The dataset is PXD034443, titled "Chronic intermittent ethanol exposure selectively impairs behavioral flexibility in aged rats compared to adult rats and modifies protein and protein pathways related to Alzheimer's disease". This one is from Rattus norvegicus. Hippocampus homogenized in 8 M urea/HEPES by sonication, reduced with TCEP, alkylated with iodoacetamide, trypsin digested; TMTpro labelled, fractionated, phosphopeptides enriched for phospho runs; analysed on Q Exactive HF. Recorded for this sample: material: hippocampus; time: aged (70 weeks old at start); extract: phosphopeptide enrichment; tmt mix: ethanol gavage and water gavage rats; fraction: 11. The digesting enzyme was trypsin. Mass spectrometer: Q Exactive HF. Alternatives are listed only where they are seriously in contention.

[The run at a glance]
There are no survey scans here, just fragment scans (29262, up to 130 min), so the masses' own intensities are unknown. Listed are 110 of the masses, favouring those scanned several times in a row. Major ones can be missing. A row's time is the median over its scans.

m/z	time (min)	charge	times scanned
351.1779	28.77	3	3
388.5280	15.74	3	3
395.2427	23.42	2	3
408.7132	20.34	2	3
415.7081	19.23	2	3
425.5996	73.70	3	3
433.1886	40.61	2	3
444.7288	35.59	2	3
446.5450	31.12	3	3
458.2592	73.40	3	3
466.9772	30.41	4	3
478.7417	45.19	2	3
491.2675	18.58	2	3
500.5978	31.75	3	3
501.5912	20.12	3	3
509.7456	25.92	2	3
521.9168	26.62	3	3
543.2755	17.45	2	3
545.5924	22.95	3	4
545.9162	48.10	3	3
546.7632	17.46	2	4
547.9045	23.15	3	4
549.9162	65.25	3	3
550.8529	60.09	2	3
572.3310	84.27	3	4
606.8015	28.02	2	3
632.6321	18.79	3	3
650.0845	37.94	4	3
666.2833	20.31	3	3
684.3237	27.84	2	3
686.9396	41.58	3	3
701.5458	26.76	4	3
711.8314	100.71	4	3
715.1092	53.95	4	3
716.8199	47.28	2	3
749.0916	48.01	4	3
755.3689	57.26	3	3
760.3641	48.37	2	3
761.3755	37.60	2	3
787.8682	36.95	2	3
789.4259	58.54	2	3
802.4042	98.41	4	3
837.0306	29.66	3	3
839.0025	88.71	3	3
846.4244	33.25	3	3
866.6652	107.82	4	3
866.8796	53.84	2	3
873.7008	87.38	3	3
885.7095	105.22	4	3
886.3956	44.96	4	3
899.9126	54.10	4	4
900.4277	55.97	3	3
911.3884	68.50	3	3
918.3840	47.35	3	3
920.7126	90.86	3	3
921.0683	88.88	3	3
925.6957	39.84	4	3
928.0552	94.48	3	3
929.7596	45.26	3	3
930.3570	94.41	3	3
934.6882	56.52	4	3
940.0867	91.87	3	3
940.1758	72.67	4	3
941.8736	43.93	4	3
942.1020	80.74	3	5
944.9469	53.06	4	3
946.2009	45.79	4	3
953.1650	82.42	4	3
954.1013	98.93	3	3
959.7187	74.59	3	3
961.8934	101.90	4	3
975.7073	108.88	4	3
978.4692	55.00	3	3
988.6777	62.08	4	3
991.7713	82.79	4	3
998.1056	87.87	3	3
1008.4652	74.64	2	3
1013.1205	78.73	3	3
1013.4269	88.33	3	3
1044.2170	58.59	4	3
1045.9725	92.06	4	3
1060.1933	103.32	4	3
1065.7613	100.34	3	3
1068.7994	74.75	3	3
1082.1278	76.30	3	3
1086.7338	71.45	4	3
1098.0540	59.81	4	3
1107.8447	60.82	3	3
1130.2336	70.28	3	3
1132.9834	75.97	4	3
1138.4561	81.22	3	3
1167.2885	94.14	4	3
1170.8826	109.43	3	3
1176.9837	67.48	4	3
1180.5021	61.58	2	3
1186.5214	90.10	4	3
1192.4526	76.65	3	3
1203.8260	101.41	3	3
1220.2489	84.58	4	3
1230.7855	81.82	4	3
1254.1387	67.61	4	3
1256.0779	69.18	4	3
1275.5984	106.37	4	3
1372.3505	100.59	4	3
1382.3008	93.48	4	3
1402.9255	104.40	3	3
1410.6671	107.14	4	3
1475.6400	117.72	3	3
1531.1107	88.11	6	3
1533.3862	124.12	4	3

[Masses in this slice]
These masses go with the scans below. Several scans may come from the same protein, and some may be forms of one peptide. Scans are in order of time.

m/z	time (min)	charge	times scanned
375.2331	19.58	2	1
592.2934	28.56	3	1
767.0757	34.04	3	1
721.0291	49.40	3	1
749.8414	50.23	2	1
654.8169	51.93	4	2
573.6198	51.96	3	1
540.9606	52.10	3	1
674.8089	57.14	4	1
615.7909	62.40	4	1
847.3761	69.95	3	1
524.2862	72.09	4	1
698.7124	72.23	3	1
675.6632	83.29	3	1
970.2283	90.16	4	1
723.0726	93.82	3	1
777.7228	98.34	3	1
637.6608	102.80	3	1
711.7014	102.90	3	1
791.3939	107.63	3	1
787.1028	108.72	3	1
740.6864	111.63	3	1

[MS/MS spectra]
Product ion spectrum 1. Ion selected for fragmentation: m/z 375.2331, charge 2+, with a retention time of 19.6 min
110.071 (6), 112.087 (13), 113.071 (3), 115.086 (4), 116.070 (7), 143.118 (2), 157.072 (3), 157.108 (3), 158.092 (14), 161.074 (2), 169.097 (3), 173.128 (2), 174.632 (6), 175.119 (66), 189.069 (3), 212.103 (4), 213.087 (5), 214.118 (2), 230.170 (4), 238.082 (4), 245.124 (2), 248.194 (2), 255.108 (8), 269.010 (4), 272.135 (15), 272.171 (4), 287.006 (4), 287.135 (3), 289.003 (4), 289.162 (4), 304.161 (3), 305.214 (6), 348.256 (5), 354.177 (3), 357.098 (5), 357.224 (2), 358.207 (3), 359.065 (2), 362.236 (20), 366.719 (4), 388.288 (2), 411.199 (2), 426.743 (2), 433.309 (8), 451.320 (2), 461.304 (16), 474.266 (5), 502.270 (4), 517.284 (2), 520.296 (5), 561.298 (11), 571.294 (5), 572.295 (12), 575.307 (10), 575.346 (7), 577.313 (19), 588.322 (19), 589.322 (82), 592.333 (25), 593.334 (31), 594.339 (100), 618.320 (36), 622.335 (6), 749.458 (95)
First choice: no confident match

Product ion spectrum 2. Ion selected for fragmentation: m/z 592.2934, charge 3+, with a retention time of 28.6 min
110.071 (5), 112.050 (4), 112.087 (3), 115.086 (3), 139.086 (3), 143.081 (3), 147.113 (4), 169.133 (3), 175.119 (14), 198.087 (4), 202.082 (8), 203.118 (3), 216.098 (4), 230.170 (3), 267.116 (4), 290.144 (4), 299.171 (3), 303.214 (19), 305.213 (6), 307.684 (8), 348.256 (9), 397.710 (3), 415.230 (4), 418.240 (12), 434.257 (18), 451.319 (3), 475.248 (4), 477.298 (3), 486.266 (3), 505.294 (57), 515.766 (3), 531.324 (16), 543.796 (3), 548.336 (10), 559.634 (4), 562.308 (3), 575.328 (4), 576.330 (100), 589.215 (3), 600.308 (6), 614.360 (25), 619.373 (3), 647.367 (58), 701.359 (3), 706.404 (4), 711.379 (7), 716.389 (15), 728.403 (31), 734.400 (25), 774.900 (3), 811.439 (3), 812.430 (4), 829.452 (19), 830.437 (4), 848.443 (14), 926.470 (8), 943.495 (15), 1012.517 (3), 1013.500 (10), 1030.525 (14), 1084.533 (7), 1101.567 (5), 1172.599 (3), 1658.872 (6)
First choice: [TMTpro]-M[Oxidation]TSTGQDSSTRQR (very weak)
Fragment ions: y1 175.119, y5 647.367, y6 734.400, b6 926.470, y6-H2O 716.389, b3-CH4SO 576.330, immonium R-NH3 112.087, whole tag 305.213

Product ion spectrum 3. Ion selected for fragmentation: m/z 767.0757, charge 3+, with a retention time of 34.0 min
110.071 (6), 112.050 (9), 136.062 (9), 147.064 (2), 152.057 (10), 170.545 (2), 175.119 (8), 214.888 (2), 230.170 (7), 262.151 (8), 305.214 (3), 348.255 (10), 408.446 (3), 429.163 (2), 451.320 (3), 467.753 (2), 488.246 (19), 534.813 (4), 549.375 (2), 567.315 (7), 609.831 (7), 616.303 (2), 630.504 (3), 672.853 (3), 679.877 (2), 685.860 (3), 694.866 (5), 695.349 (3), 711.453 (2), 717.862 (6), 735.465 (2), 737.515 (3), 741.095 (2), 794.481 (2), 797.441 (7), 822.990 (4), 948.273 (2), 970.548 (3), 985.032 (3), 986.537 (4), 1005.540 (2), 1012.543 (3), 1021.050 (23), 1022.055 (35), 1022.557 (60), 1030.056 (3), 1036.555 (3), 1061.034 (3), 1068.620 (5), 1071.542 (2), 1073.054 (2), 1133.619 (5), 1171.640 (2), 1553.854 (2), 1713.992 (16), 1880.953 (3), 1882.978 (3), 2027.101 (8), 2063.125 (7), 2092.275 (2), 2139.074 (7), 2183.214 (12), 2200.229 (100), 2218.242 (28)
First choice: [TMTpro]-K[TMTpro]SEDSK[TMTpro]GS[Phospho]PESR (very strong)
Fragment ions: y1 175.119, y2 262.151, y4 488.246, y8++ 616.303, b1 737.515, b4 1068.620, b4++ 534.813, b6++ 794.481, b7++ 822.990, y8-H3PO4 1133.619, y8-H3PO4++ 567.315, b8-H3PO4 1713.992, b10-H3PO4++ 970.548, whole tag 305.214

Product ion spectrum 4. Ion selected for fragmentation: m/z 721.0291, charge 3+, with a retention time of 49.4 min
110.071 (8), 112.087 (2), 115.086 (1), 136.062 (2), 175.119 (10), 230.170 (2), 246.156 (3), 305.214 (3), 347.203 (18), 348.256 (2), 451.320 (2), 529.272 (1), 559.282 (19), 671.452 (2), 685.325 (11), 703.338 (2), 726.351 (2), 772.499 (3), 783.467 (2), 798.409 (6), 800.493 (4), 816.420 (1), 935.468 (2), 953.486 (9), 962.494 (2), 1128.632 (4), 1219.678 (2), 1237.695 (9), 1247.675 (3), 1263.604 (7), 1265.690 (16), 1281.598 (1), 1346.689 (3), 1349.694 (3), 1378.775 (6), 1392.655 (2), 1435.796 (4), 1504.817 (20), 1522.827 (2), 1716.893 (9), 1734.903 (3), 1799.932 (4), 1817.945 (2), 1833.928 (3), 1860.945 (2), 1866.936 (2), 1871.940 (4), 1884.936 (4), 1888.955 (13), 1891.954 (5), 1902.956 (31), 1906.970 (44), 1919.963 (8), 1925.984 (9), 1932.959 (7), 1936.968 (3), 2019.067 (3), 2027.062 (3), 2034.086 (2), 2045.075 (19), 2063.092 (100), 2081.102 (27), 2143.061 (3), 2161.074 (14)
First choice: [TMTpro]-PLREPGSSHLGS[Phospho]PDTAR (very strong)
Fragment ions: y1 175.119, y2 246.156, y3 347.203, y5 559.282, b3 671.452, b4 800.493, b8 1128.632, b9 1265.690, b10 1378.775, b11 1435.796, y7-H3PO4 685.325, y8-H3PO4 798.409, y9-H3PO4 935.468, y13-H3PO4 1263.604, y14-H3PO4 1392.655, b4-NH3 783.467, b9-H2O 1247.675, b12-H3PO4 1504.817, b14-H3PO4 1716.893, b15-H3PO4 1817.945, a4 772.499, a9 1237.695, precursor 2161.074, immonium H 110.071, immonium R-NH3 112.087, whole tag 305.214

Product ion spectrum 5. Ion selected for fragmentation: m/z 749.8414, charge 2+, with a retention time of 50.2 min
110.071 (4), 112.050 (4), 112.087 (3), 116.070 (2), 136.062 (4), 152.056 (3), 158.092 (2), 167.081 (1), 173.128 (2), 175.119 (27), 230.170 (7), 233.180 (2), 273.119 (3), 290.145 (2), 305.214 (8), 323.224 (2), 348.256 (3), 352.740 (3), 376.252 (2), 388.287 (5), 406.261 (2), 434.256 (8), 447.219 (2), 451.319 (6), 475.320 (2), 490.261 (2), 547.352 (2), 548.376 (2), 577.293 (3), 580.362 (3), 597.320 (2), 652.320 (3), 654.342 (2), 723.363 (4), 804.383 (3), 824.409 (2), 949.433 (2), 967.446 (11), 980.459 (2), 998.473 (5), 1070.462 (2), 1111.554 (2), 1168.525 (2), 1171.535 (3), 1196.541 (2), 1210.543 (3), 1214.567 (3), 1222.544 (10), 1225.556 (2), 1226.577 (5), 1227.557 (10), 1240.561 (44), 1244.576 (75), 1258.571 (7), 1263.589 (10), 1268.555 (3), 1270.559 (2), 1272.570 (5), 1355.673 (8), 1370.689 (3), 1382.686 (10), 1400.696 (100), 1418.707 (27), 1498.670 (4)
First choice: [TMTpro]-EYGS[Phospho]TSSIDR (moderate) / [TMTpro]-EYGST[Phospho]SSIDR (very weak)
Fragment ions (top candidate): y1 175.119, y2 290.145, y4 490.261, y5 577.293, b1 434.256, b2 597.320, b3 654.342, y1-NH3 158.092, y2-NH3 273.119, y8-H3PO4 804.383, y9-H3PO4 967.446, b4-H3PO4 723.363, b5-H3PO4 824.409, b7-H3PO4 998.473, b8-H3PO4 1111.554, b9-H3PO4 1226.577, a1 406.261, precursor 1498.670, immonium R-NH3 112.087, whole tag 305.214

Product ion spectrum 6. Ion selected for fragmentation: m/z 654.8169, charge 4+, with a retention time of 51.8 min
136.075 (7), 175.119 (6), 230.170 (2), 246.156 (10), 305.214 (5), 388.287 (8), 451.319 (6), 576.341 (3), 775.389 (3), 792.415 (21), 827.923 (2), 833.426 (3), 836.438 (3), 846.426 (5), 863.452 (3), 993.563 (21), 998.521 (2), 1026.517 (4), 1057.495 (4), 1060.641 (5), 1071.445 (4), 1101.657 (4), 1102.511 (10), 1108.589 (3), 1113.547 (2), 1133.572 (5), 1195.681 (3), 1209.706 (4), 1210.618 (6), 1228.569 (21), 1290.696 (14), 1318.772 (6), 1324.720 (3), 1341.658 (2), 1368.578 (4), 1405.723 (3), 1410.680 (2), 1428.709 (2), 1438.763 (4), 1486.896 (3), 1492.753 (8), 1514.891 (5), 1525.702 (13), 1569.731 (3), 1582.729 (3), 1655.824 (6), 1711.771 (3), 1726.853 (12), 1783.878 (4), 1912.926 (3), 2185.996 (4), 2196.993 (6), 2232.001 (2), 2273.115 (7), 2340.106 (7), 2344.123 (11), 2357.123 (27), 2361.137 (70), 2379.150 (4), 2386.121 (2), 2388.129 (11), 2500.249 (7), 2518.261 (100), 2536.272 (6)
First choice: [TMTpro]-RDTDAYSDLS[Phospho]DGEK[TMTpro]EAR (very strong)
Fragment ions: y1 175.119, y2 246.156, y6 993.563, y7 1108.589, b2 576.341, b4 792.415, b5 863.452, b6 1026.517, b7 1113.547, b8 1228.569, b9 1341.658, y9-H3PO4 1290.696, y10-H3PO4 1405.723, y11-H3PO4 1492.753, y12-H3PO4 1655.824, y13-H3PO4 1726.853, b4-NH3 775.389, b5-NH3 846.426, b10-H3PO4 1410.680, b11-H3PO4 1525.702, b12-H3PO4 1582.729, b13-H3PO4 1711.771, b15-H3PO4 2273.115, a6 998.521, immonium Y 136.075, whole tag 305.214

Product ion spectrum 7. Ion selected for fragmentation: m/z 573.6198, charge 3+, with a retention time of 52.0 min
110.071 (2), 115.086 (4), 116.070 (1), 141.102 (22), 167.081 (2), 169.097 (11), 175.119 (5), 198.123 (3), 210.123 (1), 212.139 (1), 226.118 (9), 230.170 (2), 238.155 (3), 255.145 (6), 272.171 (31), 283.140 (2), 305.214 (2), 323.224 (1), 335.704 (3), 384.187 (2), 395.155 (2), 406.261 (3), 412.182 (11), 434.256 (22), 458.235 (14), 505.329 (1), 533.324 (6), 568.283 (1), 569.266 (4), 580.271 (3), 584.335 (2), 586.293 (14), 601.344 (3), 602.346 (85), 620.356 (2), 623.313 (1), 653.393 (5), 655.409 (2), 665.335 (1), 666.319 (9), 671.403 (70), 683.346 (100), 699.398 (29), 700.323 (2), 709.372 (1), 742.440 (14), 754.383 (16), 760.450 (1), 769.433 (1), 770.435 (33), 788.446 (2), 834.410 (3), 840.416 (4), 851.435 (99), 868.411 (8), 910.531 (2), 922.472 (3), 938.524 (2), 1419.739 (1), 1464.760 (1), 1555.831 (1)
First choice: [TMTpro]-EVS[Phospho]PAPAPQGEPR (very strong)
Fragment ions: y1 175.119, y2 272.171, y4 458.235, y5 586.293, y6 683.346, y7 754.383, y8 851.435, y9 922.472, b1 434.256, b2 533.324, b3 700.323, b5 868.411, y2-NH3 255.145, y3-NH3 384.187, y5-H2O 568.283, y5-NH3 569.266, y6-H2O 665.335, y6-NH3 666.319, y8-NH3 834.410, b3-H3PO4 602.346, b4-H3PO4 699.398, b5-H3PO4 770.435, b7-H3PO4 938.524, a1 406.261, a2 505.329, a5 840.416, PA-CO internal 141.102, PA internal 169.097, PQ-CO internal 198.123, PQ internal 226.118, PQG internal 283.140, PQGE internal 412.182, PAPQGE internal 580.271, whole tag 305.214

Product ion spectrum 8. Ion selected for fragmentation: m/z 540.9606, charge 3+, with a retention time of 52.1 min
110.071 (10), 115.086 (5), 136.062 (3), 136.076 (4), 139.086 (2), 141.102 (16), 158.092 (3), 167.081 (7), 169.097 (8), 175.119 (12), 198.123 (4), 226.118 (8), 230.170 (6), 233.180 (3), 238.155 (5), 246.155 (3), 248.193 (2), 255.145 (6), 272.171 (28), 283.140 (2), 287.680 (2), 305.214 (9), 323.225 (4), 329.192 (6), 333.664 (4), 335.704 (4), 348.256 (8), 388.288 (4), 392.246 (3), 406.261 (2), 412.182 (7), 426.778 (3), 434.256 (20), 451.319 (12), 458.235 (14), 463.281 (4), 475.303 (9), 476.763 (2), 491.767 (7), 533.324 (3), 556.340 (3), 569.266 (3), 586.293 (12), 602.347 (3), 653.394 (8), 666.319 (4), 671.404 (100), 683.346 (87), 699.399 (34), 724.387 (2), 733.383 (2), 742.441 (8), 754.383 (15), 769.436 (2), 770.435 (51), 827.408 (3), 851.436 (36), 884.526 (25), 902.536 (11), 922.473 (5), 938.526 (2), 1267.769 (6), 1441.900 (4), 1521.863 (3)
Against scan 7, this peptide measures about 97.98 Da lighter. Recurring here: scan 7's y1, y2, y4, y5, y6, y7, y8 and y9. Moved by the same mass: that scan's b3 to 602.347, b5 to 770.435.
First choice: [TMTpro]-EVS[Dehydrated]PAPAPQGEPR (strong)
Fragment ions: y1 175.119, y2 272.171, y4 458.235, y5 586.293, y6 683.346, y7 754.383, y8 851.436, y9 922.473, b1 434.256, b2 533.324, b3 602.347, b4 699.399, b5 770.435, b7 938.526, y1-NH3 158.092, y2-NH3 255.145, y5-NH3 569.266, y6-NH3 666.319, y6-NH3++ 333.664, a1 406.261, a4 671.404, a5 742.441, S[Dehydrated]P-CO internal 139.086, VS[Dehydrated]-CO internal 141.102, S[Dehydrated]P internal 167.081, VS[Dehydrated] internal 169.097, PQ-CO internal 198.123, PQ internal 226.118, PQG internal 283.140, PQGE internal 412.182, whole tag 305.214

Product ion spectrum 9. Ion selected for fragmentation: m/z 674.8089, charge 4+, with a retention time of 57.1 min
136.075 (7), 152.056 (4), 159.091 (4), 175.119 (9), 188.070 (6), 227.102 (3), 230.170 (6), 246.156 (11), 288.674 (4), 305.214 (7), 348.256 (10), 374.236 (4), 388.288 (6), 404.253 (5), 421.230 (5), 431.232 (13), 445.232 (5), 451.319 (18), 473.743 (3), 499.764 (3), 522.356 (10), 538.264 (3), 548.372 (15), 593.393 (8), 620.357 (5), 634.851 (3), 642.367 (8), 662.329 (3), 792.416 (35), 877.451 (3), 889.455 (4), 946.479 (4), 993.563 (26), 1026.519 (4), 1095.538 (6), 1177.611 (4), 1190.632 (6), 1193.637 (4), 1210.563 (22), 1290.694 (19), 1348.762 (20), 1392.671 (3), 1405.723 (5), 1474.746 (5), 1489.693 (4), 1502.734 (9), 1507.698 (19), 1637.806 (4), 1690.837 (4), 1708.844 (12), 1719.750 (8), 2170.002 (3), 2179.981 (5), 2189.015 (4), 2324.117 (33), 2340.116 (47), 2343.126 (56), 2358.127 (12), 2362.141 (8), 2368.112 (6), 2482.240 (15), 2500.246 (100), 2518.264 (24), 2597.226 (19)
Relative to scan 6, the neutral mass is about 79.97 Da heavier. Shared peaks include that scan's b4, b6, y1, y2 and y6.
First choice: [TMTpro]-RDTDAYS[Phospho]DLS[Phospho]DGEK[TMTpro]EAR (very strong)
Fragment ions: y1 175.119, y2 246.156, y4++ 404.253, y6 993.563, b2++ 288.674, b4 792.416, b6 1026.519, y8-H3PO4 1177.611, y9-H3PO4 1290.694, y10-H3PO4 1405.723, b7-H3PO4 1095.538, b8-H3PO4 1210.563, b9-H3PO4++ 662.329, immonium Y 136.075, whole tag 305.214

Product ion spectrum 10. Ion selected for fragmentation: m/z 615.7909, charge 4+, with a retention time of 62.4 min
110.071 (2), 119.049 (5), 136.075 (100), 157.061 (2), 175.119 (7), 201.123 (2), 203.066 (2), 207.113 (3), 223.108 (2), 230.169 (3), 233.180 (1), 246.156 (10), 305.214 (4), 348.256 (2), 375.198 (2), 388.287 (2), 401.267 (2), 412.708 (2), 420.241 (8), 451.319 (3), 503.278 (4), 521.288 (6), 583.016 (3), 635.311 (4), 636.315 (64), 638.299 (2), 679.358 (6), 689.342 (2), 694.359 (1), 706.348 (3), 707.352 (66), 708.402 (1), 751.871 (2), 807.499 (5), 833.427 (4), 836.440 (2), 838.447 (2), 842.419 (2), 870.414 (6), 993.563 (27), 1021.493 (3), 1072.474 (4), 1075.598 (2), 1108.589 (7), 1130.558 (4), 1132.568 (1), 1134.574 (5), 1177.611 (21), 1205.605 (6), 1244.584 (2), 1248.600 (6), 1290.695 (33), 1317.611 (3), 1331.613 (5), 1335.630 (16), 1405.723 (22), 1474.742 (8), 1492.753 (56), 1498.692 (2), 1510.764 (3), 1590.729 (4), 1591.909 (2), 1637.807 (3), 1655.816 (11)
Compared with scan 6, this peptide measures about 156.10 Da lighter. Recurring here: that scan's y1, y2, y6 and y7. Moved by the same mass: scan 6's b2 to 420.241 (b1 here), b4 to 636.315 (b3 here), b5 to 707.352 (b4 here), b6 to 870.414 (b5 here), b8 to 1072.474 (b7 here).
First choice: [TMTpro]-DTDAYSDLS[Phospho]DGEK[TMTpro]EAR (very strong)
Fragment ions: y1 175.119, y2 246.156, y3 375.198, y4 807.499, y6 993.563, y7 1108.589, y8++ 638.299, y11 1590.729, b1 420.241, b2 521.288, b3 636.315, b4 707.352, b5 870.414, b7 1072.474, y8-H3PO4 1177.611, y9-H3PO4 1290.695, y10-H3PO4 1405.723, y11-H3PO4 1492.753, y12-H3PO4 1655.816, b2-H2O 503.278, b4-H2O 689.342, a4 679.358, a5 842.419, SD internal 203.066, immonium Y 136.075, whole tag 305.214

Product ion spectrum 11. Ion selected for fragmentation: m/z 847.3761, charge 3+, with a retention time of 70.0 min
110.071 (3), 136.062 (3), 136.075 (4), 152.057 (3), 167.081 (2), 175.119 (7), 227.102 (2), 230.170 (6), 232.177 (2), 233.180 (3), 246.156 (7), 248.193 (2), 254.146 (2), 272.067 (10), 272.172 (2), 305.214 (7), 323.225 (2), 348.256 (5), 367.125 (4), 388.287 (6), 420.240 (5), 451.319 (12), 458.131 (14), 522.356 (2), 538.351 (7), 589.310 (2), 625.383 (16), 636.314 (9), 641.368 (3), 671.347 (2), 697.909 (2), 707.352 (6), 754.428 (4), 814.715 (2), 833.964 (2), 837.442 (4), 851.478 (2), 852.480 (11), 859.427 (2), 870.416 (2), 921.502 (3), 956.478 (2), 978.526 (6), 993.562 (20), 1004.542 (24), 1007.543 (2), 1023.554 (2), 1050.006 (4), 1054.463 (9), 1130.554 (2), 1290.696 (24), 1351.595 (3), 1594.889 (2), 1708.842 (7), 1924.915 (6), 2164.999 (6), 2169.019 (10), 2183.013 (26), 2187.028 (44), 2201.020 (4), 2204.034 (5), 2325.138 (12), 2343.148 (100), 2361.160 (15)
Compared with scan 10, the neutral mass is about 79.97 Da heavier. Recurring here: that scan's b1, b3, b4, b5, y1, y2 and y6.
First choice: [TMTpro]-DTDAYS[Phospho]DLS[Phospho]DGEK[TMTpro]EAR (very strong)
Fragment ions: y1 175.119, y2 246.156, y6 993.562, b1 420.240, b3 636.314, b4 707.352, b5 870.416, y8-H3PO4++ 589.310, y9-H3PO4 1290.696, b7-H3PO4 1054.463, precursor-H3PO4+++ 814.715, immonium Y 136.075, whole tag 305.214

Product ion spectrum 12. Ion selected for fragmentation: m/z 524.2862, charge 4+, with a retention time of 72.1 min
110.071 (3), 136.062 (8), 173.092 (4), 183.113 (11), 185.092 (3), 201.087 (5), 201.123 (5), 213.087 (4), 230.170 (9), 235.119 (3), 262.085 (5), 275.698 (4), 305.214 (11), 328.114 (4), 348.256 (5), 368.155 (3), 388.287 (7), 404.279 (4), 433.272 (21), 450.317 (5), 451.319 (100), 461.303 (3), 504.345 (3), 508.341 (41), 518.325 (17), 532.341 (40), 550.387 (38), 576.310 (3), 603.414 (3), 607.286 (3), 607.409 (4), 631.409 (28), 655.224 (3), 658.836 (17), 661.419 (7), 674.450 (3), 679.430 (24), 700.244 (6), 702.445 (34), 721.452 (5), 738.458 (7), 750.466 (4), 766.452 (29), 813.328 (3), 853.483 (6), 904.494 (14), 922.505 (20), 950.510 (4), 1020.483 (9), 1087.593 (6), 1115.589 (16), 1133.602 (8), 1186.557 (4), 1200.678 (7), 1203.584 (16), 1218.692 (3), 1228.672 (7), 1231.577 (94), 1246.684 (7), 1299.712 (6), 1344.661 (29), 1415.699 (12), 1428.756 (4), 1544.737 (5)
First choice: [TMTpro]-GAVPHSS[Phospho]PNLAEVK[TMTpro] (very strong)
Fragment ions: y1 451.319, y2 550.387, y2++ 275.698, y3 679.430, y4 750.466, b2 433.272, b3 532.341, b5 766.452, b6 853.483, b7 1020.483, b9 1231.577, b10 1344.661, b11 1415.699, b12 1544.737, y3-H2O 661.419, b7-H3PO4 922.505, b9-H3PO4 1133.602, b9-H2O++ 607.286, b10-H3PO4 1246.684, a3 504.345, a5 738.458, a9 1203.584, AE-CO internal 173.092, AE internal 201.087, PH internal 235.119, PHSS[Phospho]PN internal 700.244, immonium H 110.071, whole tag 305.214

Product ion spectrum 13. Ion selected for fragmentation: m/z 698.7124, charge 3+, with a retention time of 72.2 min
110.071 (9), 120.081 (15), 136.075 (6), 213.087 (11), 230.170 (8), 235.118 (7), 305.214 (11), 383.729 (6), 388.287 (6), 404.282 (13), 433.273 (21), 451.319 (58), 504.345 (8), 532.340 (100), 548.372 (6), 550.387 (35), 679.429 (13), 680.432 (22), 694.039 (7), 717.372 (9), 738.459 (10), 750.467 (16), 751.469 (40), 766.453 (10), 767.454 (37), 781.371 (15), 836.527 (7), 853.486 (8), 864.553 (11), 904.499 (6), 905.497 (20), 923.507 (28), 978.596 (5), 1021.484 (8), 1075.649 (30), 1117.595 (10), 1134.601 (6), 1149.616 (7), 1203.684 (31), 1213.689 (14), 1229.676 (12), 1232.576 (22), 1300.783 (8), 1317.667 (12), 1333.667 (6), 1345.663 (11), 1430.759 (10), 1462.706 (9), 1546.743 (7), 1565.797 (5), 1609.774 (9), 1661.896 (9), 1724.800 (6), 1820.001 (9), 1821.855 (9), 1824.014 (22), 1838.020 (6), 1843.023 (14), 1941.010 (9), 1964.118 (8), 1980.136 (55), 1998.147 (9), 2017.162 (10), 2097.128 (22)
The same neutral mass as scan 12, at another charge and at about the same time. Recurring here: scan 12's b2, b3, b5, b6, y1, y2, y3 and y4.
First choice: [TMTpro]-GAVPHSS[Phospho]PNLAEVK[TMTpro] (strong)
Fragment ions: y1 451.319, y2 550.387, y3 679.429, y4 750.467, b2 433.273, b3 532.340, b5 766.453, b5++ 383.729, b6 853.486, a3 504.345, a5 738.459, immonium H 110.071, whole tag 305.214

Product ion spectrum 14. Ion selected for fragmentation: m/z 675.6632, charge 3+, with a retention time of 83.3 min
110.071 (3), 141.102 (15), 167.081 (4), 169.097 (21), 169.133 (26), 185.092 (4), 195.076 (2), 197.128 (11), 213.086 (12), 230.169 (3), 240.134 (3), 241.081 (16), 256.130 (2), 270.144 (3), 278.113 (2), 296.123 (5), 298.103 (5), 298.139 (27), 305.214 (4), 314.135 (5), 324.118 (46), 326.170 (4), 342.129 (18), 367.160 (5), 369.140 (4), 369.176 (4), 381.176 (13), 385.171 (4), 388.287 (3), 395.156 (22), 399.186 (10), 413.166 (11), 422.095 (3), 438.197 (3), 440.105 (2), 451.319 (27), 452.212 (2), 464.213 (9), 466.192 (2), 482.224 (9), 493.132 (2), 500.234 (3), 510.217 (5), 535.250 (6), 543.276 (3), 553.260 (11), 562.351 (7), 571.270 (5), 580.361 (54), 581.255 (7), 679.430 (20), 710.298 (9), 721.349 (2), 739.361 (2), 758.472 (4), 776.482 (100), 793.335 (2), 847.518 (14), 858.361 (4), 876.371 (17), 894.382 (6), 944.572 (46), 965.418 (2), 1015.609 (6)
First choice: [Acetyl]-S[Phospho]ETAPAETTAPAPVEK[TMTpro] (strong) / [Acetyl]-SET[Phospho]APAETTAPAPVEK[TMTpro] (very weak)
Fragment ions (top candidate): y1 451.319, y2 580.361, y3 679.430, y4 776.482, y5 847.518, y6 944.572, y7 1015.609, b3 440.105, y2-H2O 562.351, y4-H2O 758.472, b2-H3PO4 241.081, b3-H3PO4 342.129, b3-H2O 422.095, b4-H3PO4 413.166, b4-H2O 493.132, b5-H3PO4 510.217, b6-H3PO4 581.255, b7-H3PO4 710.298, AP-CO internal 141.102, AP internal 169.097, PV-CO internal 169.133, PV internal 197.128, APA internal 240.134, TAP internal 270.144, PAE internal 298.139, PVE internal 326.170, APAE internal 369.176, ETAP internal 399.186, PAETT internal 500.234, PAETTA internal 571.270, whole tag 305.214

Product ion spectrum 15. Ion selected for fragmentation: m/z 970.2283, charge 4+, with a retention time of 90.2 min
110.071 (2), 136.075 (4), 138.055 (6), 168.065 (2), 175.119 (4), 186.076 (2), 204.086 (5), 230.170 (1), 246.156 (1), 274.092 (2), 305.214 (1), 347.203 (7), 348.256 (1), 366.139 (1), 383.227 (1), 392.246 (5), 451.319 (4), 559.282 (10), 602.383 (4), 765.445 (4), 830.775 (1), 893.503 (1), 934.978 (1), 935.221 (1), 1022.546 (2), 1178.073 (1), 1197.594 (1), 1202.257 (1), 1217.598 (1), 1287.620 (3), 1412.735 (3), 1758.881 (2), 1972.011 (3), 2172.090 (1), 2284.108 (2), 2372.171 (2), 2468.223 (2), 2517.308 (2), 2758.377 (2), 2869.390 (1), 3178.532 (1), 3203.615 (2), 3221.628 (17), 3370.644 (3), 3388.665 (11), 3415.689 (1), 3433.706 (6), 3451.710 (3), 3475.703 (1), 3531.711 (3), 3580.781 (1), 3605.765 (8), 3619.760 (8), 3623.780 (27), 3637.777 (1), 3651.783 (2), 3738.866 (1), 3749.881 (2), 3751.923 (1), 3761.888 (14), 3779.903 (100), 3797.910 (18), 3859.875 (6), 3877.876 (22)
Compared with scan 4, the neutral mass is about 1716.82 Da heavier. Shared peaks include that scan's y1, y2, y3 and y5. Moved by the same mass: scan 4's b4 to 2517.308 (b19 here).
First choice: [TMTpro]-SPLYQEC[Carbamidomethyl]LLAEAEGRPLREPGSSHLGS[Phospho]PDTAR (weak) / [TMTpro]-SPLYQEC[Carbamidomethyl]LLAEAEGRPLREPGS[Phospho]SHLGSPDTAR (very weak) / [TMTpro]-SPLYQEC[Carbamidomethyl]LLAEAEGRPLREPGSS[Phospho]HLGSPDTAR (very weak)
Fragment ions (top candidate): y1 175.119, y2 246.156, y3 347.203, y5 559.282, b1 392.246, b3 602.383, b4 765.445, b5 893.503, b6 1022.546, b19 2517.308, b29 3531.711, y17-H3PO4 1758.881, y19-H3PO4 1972.011, y21-H3PO4 2172.090, y23-H3PO4 2372.171, y29-H3PO4 3178.532, y31-H3PO4 3388.665, b27-H3PO4 3221.628, b29-H3PO4 3433.706, b31-H3PO4 3605.765, precursor 3877.876, immonium H 110.071, immonium Y 136.075, whole tag 305.214

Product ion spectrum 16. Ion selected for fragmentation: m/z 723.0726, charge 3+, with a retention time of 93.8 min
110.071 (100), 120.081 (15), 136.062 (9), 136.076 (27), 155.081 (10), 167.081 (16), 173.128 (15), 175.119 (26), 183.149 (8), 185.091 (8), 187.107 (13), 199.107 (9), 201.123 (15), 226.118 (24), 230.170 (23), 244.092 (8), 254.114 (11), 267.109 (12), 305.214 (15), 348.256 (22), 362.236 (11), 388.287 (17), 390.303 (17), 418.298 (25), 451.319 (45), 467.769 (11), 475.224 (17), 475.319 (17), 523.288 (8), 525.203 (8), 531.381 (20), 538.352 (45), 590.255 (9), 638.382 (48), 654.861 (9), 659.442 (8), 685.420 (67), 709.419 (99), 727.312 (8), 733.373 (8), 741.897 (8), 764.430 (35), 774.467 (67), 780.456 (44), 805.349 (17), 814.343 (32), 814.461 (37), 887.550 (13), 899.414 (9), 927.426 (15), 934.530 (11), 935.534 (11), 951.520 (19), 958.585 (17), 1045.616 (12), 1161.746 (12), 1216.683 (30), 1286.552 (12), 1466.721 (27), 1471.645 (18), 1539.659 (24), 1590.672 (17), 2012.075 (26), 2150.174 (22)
First choice: [TMTpro]-ILQDIASGNHEFSK[TMTpro] (very strong)
Fragment ions: y1 451.319, y2 538.352, y3 685.420, y4 814.461, y5 951.520, b1 418.298, b2 531.381, b3 659.442, b4 774.467, b5 887.550, b6 958.585, b7 1045.616, b9 1216.683, b11++ 741.897, a1 390.303, immonium H 110.071, immonium F 120.081, whole tag 305.214

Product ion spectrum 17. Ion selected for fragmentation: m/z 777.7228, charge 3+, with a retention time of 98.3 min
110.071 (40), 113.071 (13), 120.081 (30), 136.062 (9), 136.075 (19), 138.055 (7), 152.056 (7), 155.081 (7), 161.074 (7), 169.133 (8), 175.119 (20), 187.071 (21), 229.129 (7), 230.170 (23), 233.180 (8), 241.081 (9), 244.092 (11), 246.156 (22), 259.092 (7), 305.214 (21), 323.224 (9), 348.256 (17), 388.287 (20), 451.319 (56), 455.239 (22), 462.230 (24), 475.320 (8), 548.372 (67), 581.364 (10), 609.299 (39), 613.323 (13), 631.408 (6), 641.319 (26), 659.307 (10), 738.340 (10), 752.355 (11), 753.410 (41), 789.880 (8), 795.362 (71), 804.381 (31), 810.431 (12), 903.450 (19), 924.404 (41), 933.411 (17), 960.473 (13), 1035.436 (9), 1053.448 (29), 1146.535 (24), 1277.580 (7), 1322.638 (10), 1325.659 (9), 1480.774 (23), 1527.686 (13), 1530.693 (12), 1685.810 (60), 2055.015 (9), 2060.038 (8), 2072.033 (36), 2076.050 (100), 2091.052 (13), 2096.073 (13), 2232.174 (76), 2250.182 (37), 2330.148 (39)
First choice: no confident match

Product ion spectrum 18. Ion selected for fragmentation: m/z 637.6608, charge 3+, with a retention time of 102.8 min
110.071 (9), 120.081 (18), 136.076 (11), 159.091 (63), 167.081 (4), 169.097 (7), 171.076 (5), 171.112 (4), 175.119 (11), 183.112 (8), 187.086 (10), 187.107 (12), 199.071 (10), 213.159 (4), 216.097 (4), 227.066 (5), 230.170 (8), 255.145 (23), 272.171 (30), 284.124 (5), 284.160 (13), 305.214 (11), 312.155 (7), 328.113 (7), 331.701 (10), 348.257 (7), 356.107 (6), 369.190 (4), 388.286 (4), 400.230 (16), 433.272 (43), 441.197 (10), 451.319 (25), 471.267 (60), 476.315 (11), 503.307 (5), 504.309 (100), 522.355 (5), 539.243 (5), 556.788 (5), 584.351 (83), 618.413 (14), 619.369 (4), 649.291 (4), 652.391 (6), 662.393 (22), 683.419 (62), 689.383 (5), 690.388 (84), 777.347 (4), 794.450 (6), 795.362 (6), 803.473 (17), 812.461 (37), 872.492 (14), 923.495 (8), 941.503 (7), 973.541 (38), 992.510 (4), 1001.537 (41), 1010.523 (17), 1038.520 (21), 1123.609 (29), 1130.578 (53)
First choice: [TMTpro]-QAWLS[Phospho]EEVLAQPR (very strong)
Fragment ions: y1 175.119, y2 272.171, y3 400.230, y4 471.267, y5 584.351, y6 683.419, y7 812.461, y8 941.503, b1 433.272, b2 504.309, b3 690.388, b4 803.473, y2-NH3 255.145, y7-H2O 794.450, y8-H2O 923.495, y9-H3PO4 1010.523, y10-H3PO4 1123.609, b5-H3PO4 872.492, b6-H3PO4 1001.537, b7-H3PO4 1130.578, a2 476.315, a3 662.393, VL internal 213.159, immonium W 159.091, whole tag 305.214

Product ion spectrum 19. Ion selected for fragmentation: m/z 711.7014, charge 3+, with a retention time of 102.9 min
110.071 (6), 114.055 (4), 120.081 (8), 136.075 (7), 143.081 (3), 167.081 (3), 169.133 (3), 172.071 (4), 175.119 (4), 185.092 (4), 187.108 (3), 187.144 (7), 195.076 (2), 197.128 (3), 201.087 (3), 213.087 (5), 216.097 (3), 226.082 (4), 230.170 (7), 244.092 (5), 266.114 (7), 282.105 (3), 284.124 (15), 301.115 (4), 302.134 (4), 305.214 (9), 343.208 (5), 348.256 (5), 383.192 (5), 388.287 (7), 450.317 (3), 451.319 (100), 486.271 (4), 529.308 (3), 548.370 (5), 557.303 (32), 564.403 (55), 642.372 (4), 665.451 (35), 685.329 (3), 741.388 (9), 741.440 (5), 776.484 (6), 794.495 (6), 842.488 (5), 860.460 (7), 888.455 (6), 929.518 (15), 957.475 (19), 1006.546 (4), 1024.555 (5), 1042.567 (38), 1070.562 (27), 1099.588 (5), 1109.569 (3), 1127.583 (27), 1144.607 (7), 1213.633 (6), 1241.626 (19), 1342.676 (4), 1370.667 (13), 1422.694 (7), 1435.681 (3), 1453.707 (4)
First choice: [Acetyl]-ASTVRPSFS[Phospho]LGNETLK[TMTpro] (very strong)
Fragment ions: y1 451.319, y2 564.403, y3 665.451, y4 794.495, b1 114.055, b2 201.087, b3 302.134, b5 557.303, b7 741.388, b8 888.455, y4-H2O 776.484, b3-H2O 284.124, b4-H2O 383.192, b9-H3PO4 957.475, b10-H3PO4 1070.562, b11-H3PO4 1127.583, b12-H3PO4 1241.626, b13-H3PO4 1370.667, a5 529.308, a8 860.460, PS-H2O internal 167.081, GN internal 172.071, PS internal 185.092, NE-CO internal 216.097, NE-H2O internal 226.082, NE internal 244.092, GNE internal 301.115, immonium F 120.081, whole tag 305.214

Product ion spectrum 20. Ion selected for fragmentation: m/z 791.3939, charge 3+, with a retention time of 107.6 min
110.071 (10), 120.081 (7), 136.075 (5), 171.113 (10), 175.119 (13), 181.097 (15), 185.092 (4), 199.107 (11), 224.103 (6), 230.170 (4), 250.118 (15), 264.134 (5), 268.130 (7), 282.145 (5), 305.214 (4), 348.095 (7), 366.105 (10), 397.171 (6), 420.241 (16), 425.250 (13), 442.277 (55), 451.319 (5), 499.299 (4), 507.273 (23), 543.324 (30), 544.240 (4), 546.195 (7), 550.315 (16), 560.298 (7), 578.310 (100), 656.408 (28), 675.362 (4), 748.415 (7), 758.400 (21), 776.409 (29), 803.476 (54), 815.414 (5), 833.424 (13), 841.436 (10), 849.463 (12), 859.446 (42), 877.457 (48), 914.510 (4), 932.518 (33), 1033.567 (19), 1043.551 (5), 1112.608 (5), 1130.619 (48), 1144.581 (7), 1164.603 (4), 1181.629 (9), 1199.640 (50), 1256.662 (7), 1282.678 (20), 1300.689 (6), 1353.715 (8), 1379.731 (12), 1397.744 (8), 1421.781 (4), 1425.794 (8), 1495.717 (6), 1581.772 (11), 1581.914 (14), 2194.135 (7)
First choice: [TMTpro]-DSAPTTPTS[Phospho]PTEFLTPGLR (strong)
Fragment ions: y1 175.119, y4 442.277, y5 543.324, y6 656.408, y7 803.476, y8 932.518, y9 1033.567, y10 1130.619, y13 1495.717, b1 420.241, b2 507.273, b3 578.310, b4 675.362, b5 776.409, b6 877.457, y4-NH3 425.250, y8-H2O 914.510, y10-H2O 1112.608, y11-H3PO4 1199.640, y12-H3PO4 1300.689, y13-H3PO4 1397.744, b3-H2O 560.298, b5-H2O 758.400, b6-H2O 859.446, b9-H3PO4 1144.581, a3 550.315, a5 748.415, a6 849.463, GL internal 171.113, PT-H2O internal 181.097, PT internal 199.107, PTS[Phospho]-H2O internal 348.095, PTS[Phospho] internal 366.105, immonium F 120.081, whole tag 305.214

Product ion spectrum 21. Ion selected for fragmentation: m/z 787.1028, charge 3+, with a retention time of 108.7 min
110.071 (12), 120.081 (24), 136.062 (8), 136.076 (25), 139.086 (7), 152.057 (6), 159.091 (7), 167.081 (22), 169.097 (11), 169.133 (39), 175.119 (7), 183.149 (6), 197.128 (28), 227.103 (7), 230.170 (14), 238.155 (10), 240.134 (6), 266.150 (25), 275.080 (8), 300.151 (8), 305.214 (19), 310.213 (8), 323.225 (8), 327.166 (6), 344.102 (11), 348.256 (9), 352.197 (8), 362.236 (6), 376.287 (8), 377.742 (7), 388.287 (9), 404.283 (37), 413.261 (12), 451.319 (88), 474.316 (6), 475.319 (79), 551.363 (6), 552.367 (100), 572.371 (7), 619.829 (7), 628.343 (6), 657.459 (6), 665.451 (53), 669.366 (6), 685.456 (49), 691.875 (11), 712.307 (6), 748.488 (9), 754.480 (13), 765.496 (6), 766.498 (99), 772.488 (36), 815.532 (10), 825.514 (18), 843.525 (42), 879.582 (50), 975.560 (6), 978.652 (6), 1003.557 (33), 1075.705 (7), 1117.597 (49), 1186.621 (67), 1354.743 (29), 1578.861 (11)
First choice: [TMTpro]-VAPLSAC[Carbamidomethyl]NS[Phospho]PVLTLTK[TMTpro] (very strong)
Fragment ions: y1 451.319, y2 552.367, y3 665.451, y4 766.498, y5 879.582, y6 978.652, y7 1075.705, b1 404.283, b2 475.319, b3 572.371, b4 685.456, b5 772.488, b6 843.525, b7 1003.557, b8 1117.597, y4-H2O 748.488, b5-H2O 754.480, b6-H2O 825.514, b9-H3PO4 1186.621, a1 376.287, a4 657.459, a6 815.532, a7 975.560, AP internal 169.097, PV-CO internal 169.133, PV internal 197.128, C[Carbamidomethyl]N internal 275.080, PVL internal 310.213, whole tag 305.214

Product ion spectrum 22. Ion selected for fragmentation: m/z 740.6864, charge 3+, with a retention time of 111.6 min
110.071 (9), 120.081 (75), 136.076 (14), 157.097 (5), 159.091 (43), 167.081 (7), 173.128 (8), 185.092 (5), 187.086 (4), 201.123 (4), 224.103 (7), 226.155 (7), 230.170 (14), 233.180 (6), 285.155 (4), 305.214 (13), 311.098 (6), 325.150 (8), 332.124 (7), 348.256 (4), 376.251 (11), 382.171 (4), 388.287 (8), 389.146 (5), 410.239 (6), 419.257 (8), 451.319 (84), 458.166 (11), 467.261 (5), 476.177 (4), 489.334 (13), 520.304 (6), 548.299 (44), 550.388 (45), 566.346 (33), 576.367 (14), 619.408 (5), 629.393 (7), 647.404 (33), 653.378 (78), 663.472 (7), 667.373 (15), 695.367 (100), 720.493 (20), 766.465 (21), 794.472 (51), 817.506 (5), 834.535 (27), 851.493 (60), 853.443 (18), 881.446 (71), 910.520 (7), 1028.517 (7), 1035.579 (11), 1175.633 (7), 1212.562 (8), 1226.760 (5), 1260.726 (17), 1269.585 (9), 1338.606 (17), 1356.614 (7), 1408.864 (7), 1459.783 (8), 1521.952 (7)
First choice: [TMTpro]-NEFWFS[Phospho]DGSLSDK[TMTpro] (very strong)
Fragment ions: y1 451.319, y2 566.346, y3 653.378, y4 766.465, y6 910.520, b1 419.257, b2 548.299, b3 695.367, b4 881.446, b5 1028.517, b7-H3PO4 1212.562, b8-H3PO4 1269.585, b9-H3PO4 1356.614, a2 520.304, a3 667.373, SL-CO internal 173.128, SL internal 201.123, immonium F 120.081, immonium W 159.091, whole tag 305.214

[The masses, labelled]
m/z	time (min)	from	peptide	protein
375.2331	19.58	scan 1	unknown	-
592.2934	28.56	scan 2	[TMTpro]-M[Oxidation]TSTGQDSSTRQR (only a guess)	Hdac6, if the peptide is right
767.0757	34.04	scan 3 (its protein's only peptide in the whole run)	[TMTpro]-K[TMTpro]SEDSK[TMTpro]GS[Phospho]PESR	Ibtk (rests on one peptide)
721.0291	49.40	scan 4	[TMTpro]-PLREPGSSHLGS[Phospho]PDTAR	Rgs14
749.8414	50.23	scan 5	[TMTpro]-EYGS[Phospho]TSSIDR (site uncertain)	Sipa1l2
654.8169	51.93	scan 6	[TMTpro]-RDTDAYSDLS[Phospho]DGEK[TMTpro]EAR	Fam131b
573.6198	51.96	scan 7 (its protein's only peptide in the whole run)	[TMTpro]-EVS[Phospho]PAPAPQGEPR	Phrf1 (rests on one peptide)
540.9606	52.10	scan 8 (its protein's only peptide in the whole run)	[TMTpro]-EVS[Dehydrated]PAPAPQGEPR	Phrf1 (rests on one peptide)
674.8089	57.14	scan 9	[TMTpro]-RDTDAYS[Phospho]DLS[Phospho]DGEK[TMTpro]EAR	Fam131b
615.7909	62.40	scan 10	[TMTpro]-DTDAYSDLS[Phospho]DGEK[TMTpro]EAR	Fam131b
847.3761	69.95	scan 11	[TMTpro]-DTDAYS[Phospho]DLS[Phospho]DGEK[TMTpro]EAR	Fam131b
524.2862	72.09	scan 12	[TMTpro]-GAVPHSS[Phospho]PNLAEVK[TMTpro]	Hdac6
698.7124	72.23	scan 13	[TMTpro]-GAVPHSS[Phospho]PNLAEVK[TMTpro]	Hdac6
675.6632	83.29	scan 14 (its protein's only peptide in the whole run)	[Acetyl]-S[Phospho]ETAPAETTAPAPVEK[TMTpro] (site uncertain)	H1-5 (rests on one peptide)
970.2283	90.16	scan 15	[TMTpro]-SPLYQEC[Carbamidomethyl]LLAEAEGRPLREPGSSHLGS[Phospho]PDTAR (site uncertain)	Rgs14
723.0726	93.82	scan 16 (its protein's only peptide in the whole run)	[TMTpro]-ILQDIASGNHEFSK[TMTpro]	Ndufs1 (rests on one peptide)
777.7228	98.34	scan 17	unknown	-
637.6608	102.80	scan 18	[TMTpro]-QAWLS[Phospho]EEVLAQPR	Rgs14
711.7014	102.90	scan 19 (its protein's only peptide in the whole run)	[Acetyl]-ASTVRPSFS[Phospho]LGNETLK[TMTpro]	Pepd (rests on one peptide)
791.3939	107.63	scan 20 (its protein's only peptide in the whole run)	[TMTpro]-DSAPTTPTS[Phospho]PTEFLTPGLR	Sacs (rests on one peptide)
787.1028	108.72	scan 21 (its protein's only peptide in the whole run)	[TMTpro]-VAPLSAC[Carbamidomethyl]NS[Phospho]PVLTLTK[TMTpro]	Slc35f3 (rests on one peptide)
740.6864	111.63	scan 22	[TMTpro]-NEFWFS[Phospho]DGSLSDK[TMTpro]	Sipa1l2

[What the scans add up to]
- Scans 4, 15 and 18: 3 peptides of Regulator of G-protein signaling 14 (Rgs14, O08773). These scans cover residues 139-151 and 177-208 of its 544 residues.
- Scans 5 and 22: 2 peptides of Signal-induced proliferation-associated 1-like protein 2 (Sipa1l2, Q5JCS6). These scans cover residues 192-201 and 1544-1556 of its 1722 residues.
- Scans 6, 9, 10 and 11: 2 peptides of Protein FAM131B (Fam131b, Q568Z1). These scans cover residues 108-124 of its 332 residues.